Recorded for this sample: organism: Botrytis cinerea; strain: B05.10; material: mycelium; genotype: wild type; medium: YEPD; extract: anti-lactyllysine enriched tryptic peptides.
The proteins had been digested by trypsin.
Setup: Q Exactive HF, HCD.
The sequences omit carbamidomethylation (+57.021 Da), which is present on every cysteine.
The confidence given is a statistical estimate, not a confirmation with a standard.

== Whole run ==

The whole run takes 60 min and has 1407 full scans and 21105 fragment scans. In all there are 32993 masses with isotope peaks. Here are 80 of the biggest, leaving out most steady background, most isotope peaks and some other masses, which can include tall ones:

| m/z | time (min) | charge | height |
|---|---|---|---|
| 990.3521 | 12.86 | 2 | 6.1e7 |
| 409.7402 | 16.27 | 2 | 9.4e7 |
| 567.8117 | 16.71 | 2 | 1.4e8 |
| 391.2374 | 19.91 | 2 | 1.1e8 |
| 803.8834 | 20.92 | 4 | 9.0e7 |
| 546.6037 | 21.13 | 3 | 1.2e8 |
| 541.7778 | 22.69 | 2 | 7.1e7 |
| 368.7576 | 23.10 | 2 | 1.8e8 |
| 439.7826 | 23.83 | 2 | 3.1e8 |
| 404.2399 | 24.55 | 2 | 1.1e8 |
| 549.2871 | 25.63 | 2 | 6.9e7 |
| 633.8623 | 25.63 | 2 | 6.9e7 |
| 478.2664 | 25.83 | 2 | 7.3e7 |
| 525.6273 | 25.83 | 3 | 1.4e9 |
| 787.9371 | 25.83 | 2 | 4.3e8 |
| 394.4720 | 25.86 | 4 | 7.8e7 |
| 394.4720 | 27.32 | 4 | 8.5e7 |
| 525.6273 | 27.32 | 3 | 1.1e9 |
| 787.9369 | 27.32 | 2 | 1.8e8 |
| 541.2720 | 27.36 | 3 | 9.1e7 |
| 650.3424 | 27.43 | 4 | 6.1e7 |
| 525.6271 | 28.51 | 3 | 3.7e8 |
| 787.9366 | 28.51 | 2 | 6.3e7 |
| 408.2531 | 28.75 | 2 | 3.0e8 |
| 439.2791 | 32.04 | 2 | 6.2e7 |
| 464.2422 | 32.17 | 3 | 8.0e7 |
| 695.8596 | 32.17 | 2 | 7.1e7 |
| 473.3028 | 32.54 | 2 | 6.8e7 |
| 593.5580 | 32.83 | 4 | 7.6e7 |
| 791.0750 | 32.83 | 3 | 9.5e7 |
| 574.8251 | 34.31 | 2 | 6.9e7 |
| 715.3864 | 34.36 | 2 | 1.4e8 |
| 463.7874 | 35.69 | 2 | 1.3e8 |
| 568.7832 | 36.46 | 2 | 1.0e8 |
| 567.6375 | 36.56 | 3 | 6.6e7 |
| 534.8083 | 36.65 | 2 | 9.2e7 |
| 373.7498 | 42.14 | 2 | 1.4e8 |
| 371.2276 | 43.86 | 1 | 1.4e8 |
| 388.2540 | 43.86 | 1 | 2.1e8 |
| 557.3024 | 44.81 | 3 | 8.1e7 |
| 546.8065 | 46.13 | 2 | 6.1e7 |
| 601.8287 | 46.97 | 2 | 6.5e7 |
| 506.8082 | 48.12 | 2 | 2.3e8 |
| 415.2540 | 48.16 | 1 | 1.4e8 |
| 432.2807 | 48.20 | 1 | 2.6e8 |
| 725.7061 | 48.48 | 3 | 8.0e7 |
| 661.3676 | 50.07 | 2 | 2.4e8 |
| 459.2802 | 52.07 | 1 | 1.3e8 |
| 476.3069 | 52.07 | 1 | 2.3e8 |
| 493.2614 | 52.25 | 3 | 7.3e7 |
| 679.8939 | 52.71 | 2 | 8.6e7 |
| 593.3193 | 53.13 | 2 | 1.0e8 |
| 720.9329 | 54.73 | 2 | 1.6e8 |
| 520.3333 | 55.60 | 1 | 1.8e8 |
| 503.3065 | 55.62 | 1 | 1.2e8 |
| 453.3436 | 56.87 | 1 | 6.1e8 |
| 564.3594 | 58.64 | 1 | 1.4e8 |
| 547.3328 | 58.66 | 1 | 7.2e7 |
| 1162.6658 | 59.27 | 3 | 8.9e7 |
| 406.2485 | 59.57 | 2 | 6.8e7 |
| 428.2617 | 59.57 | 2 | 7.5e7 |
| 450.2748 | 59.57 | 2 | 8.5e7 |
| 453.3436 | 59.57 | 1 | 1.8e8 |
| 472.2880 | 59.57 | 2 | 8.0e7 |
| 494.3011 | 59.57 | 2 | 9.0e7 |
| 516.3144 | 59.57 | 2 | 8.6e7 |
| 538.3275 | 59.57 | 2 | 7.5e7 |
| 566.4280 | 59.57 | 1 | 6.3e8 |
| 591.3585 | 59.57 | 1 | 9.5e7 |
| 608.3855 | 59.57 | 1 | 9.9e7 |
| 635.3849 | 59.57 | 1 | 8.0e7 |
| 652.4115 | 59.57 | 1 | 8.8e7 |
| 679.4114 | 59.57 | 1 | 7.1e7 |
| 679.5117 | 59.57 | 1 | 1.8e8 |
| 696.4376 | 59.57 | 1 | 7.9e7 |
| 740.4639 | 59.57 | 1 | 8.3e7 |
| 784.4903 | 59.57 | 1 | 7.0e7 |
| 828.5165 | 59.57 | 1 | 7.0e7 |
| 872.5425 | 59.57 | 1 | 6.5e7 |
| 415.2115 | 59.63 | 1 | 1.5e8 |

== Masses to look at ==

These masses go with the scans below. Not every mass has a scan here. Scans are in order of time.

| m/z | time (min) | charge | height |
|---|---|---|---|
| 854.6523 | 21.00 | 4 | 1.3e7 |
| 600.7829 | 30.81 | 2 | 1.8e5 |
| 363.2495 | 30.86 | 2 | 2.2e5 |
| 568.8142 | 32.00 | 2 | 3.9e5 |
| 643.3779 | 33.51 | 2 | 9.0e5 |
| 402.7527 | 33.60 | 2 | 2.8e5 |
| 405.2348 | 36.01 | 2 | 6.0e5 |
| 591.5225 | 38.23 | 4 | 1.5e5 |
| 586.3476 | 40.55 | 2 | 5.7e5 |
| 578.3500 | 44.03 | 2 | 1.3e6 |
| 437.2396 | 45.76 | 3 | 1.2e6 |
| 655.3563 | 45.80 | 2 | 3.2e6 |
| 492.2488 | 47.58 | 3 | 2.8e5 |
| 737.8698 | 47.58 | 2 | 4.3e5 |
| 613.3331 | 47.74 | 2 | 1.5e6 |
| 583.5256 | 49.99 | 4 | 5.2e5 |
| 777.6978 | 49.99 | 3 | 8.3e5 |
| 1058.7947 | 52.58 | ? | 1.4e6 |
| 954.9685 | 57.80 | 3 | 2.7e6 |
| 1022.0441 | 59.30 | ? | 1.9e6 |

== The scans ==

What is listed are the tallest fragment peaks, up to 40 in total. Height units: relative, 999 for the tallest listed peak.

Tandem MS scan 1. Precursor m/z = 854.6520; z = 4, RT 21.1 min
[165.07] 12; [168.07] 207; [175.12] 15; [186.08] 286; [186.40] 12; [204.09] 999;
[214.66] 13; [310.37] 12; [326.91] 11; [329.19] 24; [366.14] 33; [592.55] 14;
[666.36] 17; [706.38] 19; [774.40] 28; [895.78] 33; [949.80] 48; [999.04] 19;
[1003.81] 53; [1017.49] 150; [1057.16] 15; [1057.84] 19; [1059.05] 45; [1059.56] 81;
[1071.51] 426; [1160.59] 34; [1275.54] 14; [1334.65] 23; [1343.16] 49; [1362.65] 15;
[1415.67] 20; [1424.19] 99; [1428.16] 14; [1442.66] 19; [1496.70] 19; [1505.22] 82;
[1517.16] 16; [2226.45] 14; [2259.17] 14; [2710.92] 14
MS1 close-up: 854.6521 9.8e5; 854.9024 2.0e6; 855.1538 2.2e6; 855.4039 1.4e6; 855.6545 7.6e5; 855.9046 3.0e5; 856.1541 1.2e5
Ion assignments: nothing assigned
Top candidate: unassigned

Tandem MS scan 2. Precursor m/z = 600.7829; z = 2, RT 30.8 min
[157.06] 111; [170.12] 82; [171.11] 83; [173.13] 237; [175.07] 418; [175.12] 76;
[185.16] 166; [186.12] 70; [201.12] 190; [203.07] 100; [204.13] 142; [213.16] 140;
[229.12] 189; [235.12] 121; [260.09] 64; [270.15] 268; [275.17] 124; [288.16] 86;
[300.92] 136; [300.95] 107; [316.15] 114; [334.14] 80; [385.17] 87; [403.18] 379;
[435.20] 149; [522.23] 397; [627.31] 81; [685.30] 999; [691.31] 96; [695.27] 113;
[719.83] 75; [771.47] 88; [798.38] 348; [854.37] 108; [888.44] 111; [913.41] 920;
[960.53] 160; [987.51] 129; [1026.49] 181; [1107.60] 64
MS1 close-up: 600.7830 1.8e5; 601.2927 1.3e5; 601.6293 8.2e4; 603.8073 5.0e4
Ion assignments: y2 = 204.13; y3 = 275.17; y4 = 435.20; y5 = 522.23; y6 = 685.30; y7 = 798.38; y8 = 913.41; y9 = 1026.49; b2 = 175.07; b3 = 288.16; b4 = 403.18; y2-H2O = 186.12; b2-H2O = 157.06; b3-H2O = 270.15; b4-H2O = 385.17; internal SI-CO = 173.13; internal SI = 201.12; internal ID = 229.12; internal SID = 316.15
Top candidate: SSIDIYSCAGK
Conf.: secure, 99%

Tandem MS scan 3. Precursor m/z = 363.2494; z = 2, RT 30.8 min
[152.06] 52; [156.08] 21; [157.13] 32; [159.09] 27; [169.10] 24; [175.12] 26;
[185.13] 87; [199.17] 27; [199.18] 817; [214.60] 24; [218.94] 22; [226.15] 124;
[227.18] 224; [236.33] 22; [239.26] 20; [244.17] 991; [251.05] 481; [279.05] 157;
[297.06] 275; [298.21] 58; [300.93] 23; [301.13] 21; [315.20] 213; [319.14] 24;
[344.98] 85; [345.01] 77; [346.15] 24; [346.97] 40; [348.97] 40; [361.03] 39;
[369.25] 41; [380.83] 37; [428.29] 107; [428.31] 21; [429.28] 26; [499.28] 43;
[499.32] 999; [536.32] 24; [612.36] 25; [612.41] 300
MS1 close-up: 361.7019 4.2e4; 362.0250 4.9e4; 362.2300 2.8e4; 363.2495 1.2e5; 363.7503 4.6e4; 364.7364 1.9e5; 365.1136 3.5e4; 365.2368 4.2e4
Ion assignments: y2 = 244.17; y3 = 315.20; y4 = 428.29; y5 = 499.32; y6 = 612.41; b2 = 227.18; b3 = 298.21; y2-H2O = 226.15; a2 = 199.18; internal LA-CO = 157.13; internal AP = 169.10; internal LA = 185.13; internal LALA = 369.25
Top candidate: LLALAPK
Conf.: probable, 95%

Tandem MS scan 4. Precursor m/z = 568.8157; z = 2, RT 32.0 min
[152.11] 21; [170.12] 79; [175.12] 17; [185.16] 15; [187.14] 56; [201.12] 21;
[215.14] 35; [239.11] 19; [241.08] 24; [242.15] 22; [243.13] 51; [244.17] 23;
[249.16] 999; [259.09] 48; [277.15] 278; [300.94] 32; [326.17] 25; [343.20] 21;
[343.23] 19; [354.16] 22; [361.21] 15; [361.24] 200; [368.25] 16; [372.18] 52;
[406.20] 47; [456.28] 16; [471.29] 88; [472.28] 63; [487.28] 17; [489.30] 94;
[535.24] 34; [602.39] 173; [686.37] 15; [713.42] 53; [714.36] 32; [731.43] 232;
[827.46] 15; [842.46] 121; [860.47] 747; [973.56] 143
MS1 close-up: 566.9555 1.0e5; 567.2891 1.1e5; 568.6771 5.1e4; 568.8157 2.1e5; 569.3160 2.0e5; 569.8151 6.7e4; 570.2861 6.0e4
Ion assignments: y2 = 361.24; y3 = 489.30; y4 = 602.39; y5 = 731.43; y6 = 860.47; y7 = 973.56; y7(2+) = 487.28; b2 = 277.15; b3 = 406.20; b4 = 535.24; y2-H2O = 343.23; y3-H2O = 471.29; y3-NH3 = 472.28; y5-H2O = 713.42; y6-H2O = 842.46; a2 = 249.16; internal LE-CO = 215.14; internal EE-H2O = 241.08; internal IQ = 242.15; internal LE = 243.13; internal EE = 259.09; internal QK[hydroxyisobutyryl] = 343.20; internal LEE-H2O = 354.16; internal LEE = 372.18; internal IQK[hydroxyisobutyryl] = 456.28
Top candidate: YLEEIQK[hydroxyisobutyryl]K
Conf.: favoured, 65%
Alternative assignments: YLEELQKK[hydroxyisobutyryl], outside chance, 15%; YLEELQK[hydroxyisobutyryl]K, outside chance, 10%

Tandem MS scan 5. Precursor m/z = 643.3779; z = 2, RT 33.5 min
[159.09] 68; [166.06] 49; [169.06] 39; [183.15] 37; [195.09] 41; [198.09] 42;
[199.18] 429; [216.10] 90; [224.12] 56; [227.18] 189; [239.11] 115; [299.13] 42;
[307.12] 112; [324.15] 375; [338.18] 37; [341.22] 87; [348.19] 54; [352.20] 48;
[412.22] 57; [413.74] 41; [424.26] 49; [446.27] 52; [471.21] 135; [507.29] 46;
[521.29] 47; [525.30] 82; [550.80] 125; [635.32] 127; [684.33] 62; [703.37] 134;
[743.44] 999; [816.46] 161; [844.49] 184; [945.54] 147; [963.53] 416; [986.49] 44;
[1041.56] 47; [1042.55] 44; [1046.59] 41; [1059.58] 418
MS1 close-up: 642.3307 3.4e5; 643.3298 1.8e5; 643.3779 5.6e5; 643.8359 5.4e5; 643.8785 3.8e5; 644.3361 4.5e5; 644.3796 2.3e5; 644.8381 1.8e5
Ion assignments: y3 = 446.27; y6 = 743.44; y7 = 844.49; y8 = 945.54; y9 = 1059.58; b2 = 227.18; b3 = 341.22; y7-H2O(2+) = 413.74; y9-H2O = 1041.56; y9-NH3 = 1042.55; y9-H2O(2+) = 521.29; b4-H2O = 424.26; b5-H2O = 525.30; a2 = 199.18; internal NT-H2O = 198.09; internal NT = 216.10
Top candidate: IINTTPSLGK[hydroxyisobutyryl]R
Conf.: probable, 90%

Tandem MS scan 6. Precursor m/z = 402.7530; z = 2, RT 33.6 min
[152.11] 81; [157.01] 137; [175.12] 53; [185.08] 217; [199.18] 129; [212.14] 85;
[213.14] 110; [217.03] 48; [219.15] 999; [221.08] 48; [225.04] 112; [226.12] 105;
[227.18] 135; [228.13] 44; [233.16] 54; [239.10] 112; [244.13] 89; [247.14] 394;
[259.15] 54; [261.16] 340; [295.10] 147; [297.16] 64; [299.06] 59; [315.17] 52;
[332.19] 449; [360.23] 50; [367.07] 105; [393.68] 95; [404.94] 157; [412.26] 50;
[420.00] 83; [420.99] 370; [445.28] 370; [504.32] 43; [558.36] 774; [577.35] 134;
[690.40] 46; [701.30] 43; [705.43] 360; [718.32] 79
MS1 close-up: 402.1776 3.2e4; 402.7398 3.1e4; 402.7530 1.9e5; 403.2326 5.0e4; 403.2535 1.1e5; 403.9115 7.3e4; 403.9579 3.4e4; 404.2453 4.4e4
Ion assignments: y2 = 261.16; y3 = 332.19; y4 = 445.28; y5 = 558.36; y6 = 705.43; b2 = 247.14; b3 = 360.23; y2-NH3 = 244.13; y3-NH3 = 315.17; a2 = 219.15; internal LI-CO = 199.18; internal LI = 227.18; internal LIAN = 412.26
Top candidate: VFLIANK
Conf.: probable, 85%

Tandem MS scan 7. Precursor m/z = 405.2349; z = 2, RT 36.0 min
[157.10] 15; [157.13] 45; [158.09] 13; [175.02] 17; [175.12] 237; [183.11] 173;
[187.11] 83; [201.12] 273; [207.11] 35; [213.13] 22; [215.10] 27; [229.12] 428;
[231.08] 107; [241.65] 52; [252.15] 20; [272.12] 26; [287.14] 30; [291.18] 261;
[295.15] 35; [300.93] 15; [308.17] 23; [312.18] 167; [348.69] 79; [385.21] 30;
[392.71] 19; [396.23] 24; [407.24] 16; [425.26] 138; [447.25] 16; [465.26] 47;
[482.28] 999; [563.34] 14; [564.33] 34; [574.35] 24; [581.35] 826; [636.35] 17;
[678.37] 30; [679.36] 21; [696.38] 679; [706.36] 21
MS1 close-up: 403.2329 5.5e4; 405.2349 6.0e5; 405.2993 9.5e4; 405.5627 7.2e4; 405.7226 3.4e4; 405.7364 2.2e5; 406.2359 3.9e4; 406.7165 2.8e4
Ion assignments: y1 = 175.12; y2 = 312.18; y3 = 425.26; y4 = 482.28; y4(2+) = 241.65; y5 = 581.35; y5(2+) = 291.18; y6 = 696.38; y6(2+) = 348.69; b2 = 229.12; b4 = 385.21; y1-NH3 = 158.09; y2-NH3 = 295.15; y4-NH3 = 465.26; y5-NH3 = 564.33; y6-H2O = 678.37; y6-NH3 = 679.36; a2 = 201.12; prec-H2O(2+) = 396.23; internal VG = 157.10; internal DV-CO = 187.11; internal DV = 215.10; internal DVG = 272.12; internal GLH = 308.17; internal VGLH = 407.24
Top candidate: LDVGLHR
Conf.: secure, 99%

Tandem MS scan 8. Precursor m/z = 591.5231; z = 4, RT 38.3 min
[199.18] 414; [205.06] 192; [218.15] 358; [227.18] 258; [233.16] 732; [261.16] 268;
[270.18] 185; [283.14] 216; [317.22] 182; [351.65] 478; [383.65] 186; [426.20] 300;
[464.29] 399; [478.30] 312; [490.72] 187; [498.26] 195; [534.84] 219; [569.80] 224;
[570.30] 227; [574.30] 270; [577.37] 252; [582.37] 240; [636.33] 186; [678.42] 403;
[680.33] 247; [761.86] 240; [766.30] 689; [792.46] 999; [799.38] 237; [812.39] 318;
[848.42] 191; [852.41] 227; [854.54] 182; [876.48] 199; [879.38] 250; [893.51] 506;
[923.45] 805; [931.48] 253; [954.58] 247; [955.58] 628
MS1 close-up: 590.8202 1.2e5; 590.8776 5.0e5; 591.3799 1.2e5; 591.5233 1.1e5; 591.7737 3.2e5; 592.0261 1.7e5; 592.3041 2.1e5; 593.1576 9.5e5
Ion assignments: y8 = 931.48; y11(2+) = 680.33; y12(2+) = 761.86; y13(2+) = 812.39; b2 = 205.06
Top candidate: GM[Oxidation]M[Oxidation]QFLTYYQHSSGQFHLR
Conf.: probable, 90%

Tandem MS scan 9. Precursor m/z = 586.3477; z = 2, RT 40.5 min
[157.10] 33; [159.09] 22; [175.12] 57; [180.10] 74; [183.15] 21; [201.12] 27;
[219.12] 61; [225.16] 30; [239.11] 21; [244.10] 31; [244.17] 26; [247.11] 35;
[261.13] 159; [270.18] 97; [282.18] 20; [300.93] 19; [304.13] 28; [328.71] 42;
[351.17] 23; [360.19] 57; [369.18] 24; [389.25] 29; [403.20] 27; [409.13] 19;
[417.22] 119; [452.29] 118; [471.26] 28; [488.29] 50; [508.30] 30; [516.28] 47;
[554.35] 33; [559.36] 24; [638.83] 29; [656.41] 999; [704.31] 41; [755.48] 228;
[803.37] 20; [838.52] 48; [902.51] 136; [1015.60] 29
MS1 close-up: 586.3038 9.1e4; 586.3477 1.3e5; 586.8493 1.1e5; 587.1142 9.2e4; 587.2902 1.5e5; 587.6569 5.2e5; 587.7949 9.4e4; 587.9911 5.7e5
Ion assignments: y1 = 175.12; y2 = 389.25; y4 = 559.36; y5 = 656.41; y5(2+) = 328.71; y6 = 755.48; y7 = 902.51; y8 = 1015.60; y8(2+) = 508.30; b2 = 157.10; b3 = 270.18; b4 = 417.22; b5 = 516.28; y7-CH4SO = 838.52; b5-CH4SO = 452.29; a5 = 488.29; prec-CH4SO(2+) = 554.35; internal M[Oxidation]V-CO = 219.12; internal M[Oxidation]V = 247.11; internal LM[Oxidation] = 261.13; internal VLM[Oxidation] = 360.19
Top candidate: GVLM[Oxidation]VPAVK[hydroxyisobutyryl]R
Conf.: probable, 90%

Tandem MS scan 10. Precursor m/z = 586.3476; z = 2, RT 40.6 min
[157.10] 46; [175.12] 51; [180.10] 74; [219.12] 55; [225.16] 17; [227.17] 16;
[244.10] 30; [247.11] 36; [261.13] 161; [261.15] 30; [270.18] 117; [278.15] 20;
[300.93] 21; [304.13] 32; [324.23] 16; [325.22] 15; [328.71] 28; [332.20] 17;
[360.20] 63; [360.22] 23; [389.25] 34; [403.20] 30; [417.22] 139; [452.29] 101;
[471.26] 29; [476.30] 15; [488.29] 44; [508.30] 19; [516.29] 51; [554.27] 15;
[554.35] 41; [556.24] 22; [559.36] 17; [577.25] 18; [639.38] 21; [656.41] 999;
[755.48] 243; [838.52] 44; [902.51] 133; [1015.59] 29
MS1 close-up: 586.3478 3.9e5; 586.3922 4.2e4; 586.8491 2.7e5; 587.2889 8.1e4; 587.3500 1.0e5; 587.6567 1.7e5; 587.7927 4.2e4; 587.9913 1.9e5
Same precursor as scan 9 and at about the same time. Recurring here: scan 9's y2, y4, y5, y5(2+), y6, y7, y8 and y8(2+).
Ion assignments: y1 = 175.12; y2 = 389.25; y4 = 559.36; y5 = 656.41; y5(2+) = 328.71; y6 = 755.48; y7 = 902.51; y8 = 1015.59; y8(2+) = 508.30; b2 = 157.10; b3 = 270.18; b4 = 417.22; b5 = 516.29; y5-NH3 = 639.38; y7-CH4SO = 838.52; y8-CH4SO(2+) = 476.30; b5-CH4SO = 452.29; a5 = 488.29; prec-CH4SO(2+) = 554.35; internal M[Oxidation]V-CO = 219.12; internal M[Oxidation]V = 247.11; internal LM[Oxidation] = 261.13; internal VLM[Oxidation] = 360.20
Top candidate: GVLM[Oxidation]VPAVK[hydroxyisobutyryl]R
Conf.: probable, 90%

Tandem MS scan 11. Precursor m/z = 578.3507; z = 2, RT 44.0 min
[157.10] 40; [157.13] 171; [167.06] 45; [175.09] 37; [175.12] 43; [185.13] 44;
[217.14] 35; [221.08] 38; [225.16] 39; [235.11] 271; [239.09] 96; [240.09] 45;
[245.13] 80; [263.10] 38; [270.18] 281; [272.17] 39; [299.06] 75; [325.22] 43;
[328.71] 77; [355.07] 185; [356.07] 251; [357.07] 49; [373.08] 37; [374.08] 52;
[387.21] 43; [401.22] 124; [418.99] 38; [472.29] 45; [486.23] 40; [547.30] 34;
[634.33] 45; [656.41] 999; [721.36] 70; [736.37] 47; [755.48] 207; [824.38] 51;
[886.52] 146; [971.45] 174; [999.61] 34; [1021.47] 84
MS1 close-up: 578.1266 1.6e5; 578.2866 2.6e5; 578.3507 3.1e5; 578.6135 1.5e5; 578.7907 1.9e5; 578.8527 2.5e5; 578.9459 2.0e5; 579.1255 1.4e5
Compared with scan 10, this peptide measures about 15.99 Da lighter. Shared peaks include that scan's b2, b3, y1, y5, y5(2+) and y6. Shifted by that mass: that scan's b4 to 401.22, y7 to 886.52, y8 to 999.61.
Ion assignments: y1 = 175.12; y5 = 656.41; y5(2+) = 328.71; y6 = 755.48; y7 = 886.52; y8 = 999.61; b2 = 157.10; b3 = 270.18; b4 = 401.22; internal LM-CO = 217.14; internal LM = 245.13
Top candidate: GVLMVPAVK[hydroxyisobutyryl]R
Conf.: probable, 85%

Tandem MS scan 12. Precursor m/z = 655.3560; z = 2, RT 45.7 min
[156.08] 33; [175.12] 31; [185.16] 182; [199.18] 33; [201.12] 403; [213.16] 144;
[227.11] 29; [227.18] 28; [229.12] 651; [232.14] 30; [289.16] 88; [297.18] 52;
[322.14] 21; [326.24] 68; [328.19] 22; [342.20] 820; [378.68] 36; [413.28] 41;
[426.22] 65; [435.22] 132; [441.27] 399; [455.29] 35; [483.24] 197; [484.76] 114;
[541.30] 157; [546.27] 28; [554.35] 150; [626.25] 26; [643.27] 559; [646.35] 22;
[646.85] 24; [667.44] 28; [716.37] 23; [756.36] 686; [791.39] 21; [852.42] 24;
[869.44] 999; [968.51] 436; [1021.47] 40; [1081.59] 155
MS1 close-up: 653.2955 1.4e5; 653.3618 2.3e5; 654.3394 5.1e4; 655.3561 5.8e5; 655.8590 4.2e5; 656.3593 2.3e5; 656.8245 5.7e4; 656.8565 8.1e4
Ion assignments: y1 = 175.12; y2 = 232.14; y3 = 289.16; y4 = 426.22; y5 = 483.24; y6 = 643.27; y6(2+) = 322.14; y7 = 756.36; y7(2+) = 378.68; y8 = 869.44; y8(2+) = 435.22; y9 = 968.51; y9(2+) = 484.76; y10 = 1081.59; y10(2+) = 541.30; b2 = 229.12; b3 = 342.20; b4 = 441.27; b5 = 554.35; b6 = 667.44; y6-NH3 = 626.25; y8-NH3 = 852.42; a2 = 201.12; a4 = 413.28; prec-H2O(2+) = 646.35; internal LV-CO = 185.16; internal IL-CO = 199.18; internal LV = 213.16; internal IL = 227.18; internal ILV = 326.24; prec-H2O(2+) isotope = 646.85
Top candidate: DILVLICGHGGR
Conf.: secure, 99%

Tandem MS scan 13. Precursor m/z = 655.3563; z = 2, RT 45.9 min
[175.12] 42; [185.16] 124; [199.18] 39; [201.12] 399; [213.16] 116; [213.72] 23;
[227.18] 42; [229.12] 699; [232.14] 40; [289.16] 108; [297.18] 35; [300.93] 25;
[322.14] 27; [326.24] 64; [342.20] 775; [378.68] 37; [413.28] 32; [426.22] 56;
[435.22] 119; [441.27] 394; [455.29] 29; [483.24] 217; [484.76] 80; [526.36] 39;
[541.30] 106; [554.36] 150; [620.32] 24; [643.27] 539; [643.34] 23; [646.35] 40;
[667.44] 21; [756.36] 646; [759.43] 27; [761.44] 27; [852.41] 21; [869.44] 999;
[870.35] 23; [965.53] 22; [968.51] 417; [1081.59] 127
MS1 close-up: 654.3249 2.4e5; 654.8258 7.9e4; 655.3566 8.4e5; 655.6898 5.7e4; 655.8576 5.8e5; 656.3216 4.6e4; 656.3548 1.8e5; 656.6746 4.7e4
Same precursor as scan 12 and at about the same time. The peaks in common include that scan's y7, y7(2+), y8, y8(2+), y9, y9(2+), y10 and y10(2+).
Ion assignments: y1 = 175.12; y2 = 232.14; y3 = 289.16; y4 = 426.22; y5 = 483.24; y6 = 643.27; y6(2+) = 322.14; y7 = 756.36; y7(2+) = 378.68; y8 = 869.44; y8(2+) = 435.22; y9 = 968.51; y9(2+) = 484.76; y10 = 1081.59; y10(2+) = 541.30; b2 = 229.12; b3 = 342.20; b4 = 441.27; b5 = 554.36; b6 = 667.44; y8-NH3 = 852.41; a2 = 201.12; a4 = 413.28; a5 = 526.36; prec-H2O(2+) = 646.35; internal LV-CO = 185.16; internal IL-CO = 199.18; internal LV = 213.16; internal IL = 227.18; internal ILV = 326.24
Top candidate: DILVLICGHGGR
Conf.: secure, 99%

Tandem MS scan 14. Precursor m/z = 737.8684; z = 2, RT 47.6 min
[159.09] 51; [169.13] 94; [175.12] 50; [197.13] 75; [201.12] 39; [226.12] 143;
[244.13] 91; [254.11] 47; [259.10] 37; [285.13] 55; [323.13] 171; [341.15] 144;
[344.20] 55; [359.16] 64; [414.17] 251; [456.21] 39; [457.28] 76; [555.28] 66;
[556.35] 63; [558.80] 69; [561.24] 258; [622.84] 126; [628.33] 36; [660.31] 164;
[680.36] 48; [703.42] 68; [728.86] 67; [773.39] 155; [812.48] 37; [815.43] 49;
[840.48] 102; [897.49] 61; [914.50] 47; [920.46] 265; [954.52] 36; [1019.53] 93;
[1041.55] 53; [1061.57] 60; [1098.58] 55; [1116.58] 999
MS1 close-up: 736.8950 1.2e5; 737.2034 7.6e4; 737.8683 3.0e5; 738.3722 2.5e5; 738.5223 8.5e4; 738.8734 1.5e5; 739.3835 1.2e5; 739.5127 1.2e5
Ion assignments: y5 = 414.17; y6 = 561.24; y7 = 660.31; y8 = 773.39; y9 = 920.46; y10 = 1019.53; y11 = 1116.58; y11(2+) = 558.80; y12(2+) = 622.84; y13(2+) = 680.36; b3 = 359.16; b4 = 456.21; b5 = 555.28; b7 = 815.43; b8 = 914.50; b9 = 1061.57; b11(2+) = 628.33; y4-H2O = 259.10; y11-H2O = 1098.58; b3-H2O = 341.15; prec-H2O(2+) = 728.86; internal PV-CO = 169.13; internal PV = 197.13; internal DK = 244.13; internal FH = 285.13; internal PVF = 344.20; internal PVFL = 457.28; internal PVFLV = 556.35; internal PVFLVF = 703.42
Top candidate: DDKPVFLVFHGGSG
Conf.: secure, 99%

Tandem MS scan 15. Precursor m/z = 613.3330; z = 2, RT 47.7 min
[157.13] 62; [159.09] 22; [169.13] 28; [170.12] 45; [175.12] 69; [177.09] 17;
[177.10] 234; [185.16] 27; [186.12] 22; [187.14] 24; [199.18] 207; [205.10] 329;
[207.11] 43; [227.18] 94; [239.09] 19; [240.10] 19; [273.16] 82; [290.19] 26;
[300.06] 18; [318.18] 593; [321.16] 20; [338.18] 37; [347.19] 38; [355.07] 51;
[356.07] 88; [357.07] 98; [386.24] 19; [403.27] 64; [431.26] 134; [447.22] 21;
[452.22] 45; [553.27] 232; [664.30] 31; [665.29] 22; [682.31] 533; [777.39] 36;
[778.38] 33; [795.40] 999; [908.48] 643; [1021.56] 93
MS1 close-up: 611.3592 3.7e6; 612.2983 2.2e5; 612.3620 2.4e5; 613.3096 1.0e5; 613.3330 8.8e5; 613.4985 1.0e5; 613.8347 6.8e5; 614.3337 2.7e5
Ion assignments: y1 = 175.12; y2 = 338.18; y3 = 452.22; y4 = 553.27; y5 = 682.31; y6 = 795.40; y7 = 908.48; y8 = 1021.56; b2 = 205.10; b3 = 318.18; b4 = 431.26; y2-NH3 = 321.16; y5-H2O = 664.30; y5-NH3 = 665.29; y6-H2O = 777.39; y6-NH3 = 778.38; a2 = 177.10; a3 = 290.19; a4 = 403.27; internal II-CO = 199.18; internal II = 227.18
Top candidate: GFIIIETNYR
Conf.: secure, 99%

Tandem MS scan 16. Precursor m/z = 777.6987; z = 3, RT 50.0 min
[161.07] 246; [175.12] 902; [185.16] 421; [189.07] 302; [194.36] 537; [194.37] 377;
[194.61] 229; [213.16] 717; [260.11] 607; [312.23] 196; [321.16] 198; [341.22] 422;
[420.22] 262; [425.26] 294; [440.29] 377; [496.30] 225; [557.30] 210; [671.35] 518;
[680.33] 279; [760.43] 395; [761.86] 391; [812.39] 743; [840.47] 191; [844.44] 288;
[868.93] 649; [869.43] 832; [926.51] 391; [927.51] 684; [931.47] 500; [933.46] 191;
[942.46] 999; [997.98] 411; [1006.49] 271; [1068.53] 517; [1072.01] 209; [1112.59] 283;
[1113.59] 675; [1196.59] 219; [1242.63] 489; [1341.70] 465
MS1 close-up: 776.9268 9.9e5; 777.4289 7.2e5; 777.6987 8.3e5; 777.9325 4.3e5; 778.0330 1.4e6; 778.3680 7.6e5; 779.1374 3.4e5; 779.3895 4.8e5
Against scan 8, this peptide measures about 31.99 Da lighter. The peaks in common include that scan's y8, y11(2+), y12(2+) and y13(2+).
Ion assignments: y1 = 175.12; y3 = 425.26; y7 = 844.44; y8 = 931.47; y9 = 1068.53; y10 = 1196.59; y11(2+) = 680.33; y12(2+) = 761.86; y13(2+) = 812.39; y14(2+) = 868.93; y15(2+) = 942.46; y16(2+) = 1006.49; y17(2+) = 1072.01; b2 = 189.07; y15-H2O(2+) = 933.46; y16-NH3(2+) = 997.98; a2 = 161.07; internal MQ = 260.11; y14(2+) isotope = 869.43
Top candidate: GMMQFLTYYQHSSGQFHLR
Conf.: secure, 99%

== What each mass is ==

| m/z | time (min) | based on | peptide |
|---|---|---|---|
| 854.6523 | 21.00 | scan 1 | unknown |
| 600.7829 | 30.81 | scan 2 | SSIDIYSCAGK |
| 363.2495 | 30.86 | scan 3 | LLALAPK |
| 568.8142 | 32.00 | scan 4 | YLEEIQK[hydroxyisobutyryl]K (site uncertain) |
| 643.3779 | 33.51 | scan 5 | IINTTPSLGK[hydroxyisobutyryl]R |
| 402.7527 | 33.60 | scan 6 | VFLIANK |
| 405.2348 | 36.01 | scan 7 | LDVGLHR |
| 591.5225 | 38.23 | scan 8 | GM[Oxidation]M[Oxidation]QFLTYYQHSSGQFHLR |
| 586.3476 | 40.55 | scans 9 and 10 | GVLM[Oxidation]VPAVK[hydroxyisobutyryl]R |
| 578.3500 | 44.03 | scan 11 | GVLMVPAVK[hydroxyisobutyryl]R |
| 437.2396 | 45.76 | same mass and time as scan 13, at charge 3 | DILVLICGHGGR |
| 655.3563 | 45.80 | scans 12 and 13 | DILVLICGHGGR |
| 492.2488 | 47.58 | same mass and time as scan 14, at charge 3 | DDKPVFLVFHGGSG |
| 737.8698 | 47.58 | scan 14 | DDKPVFLVFHGGSG |
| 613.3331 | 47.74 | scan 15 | GFIIIETNYR |
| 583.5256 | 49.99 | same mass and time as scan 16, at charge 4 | GMMQFLTYYQHSSGQFHLR |
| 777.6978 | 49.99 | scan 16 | GMMQFLTYYQHSSGQFHLR |
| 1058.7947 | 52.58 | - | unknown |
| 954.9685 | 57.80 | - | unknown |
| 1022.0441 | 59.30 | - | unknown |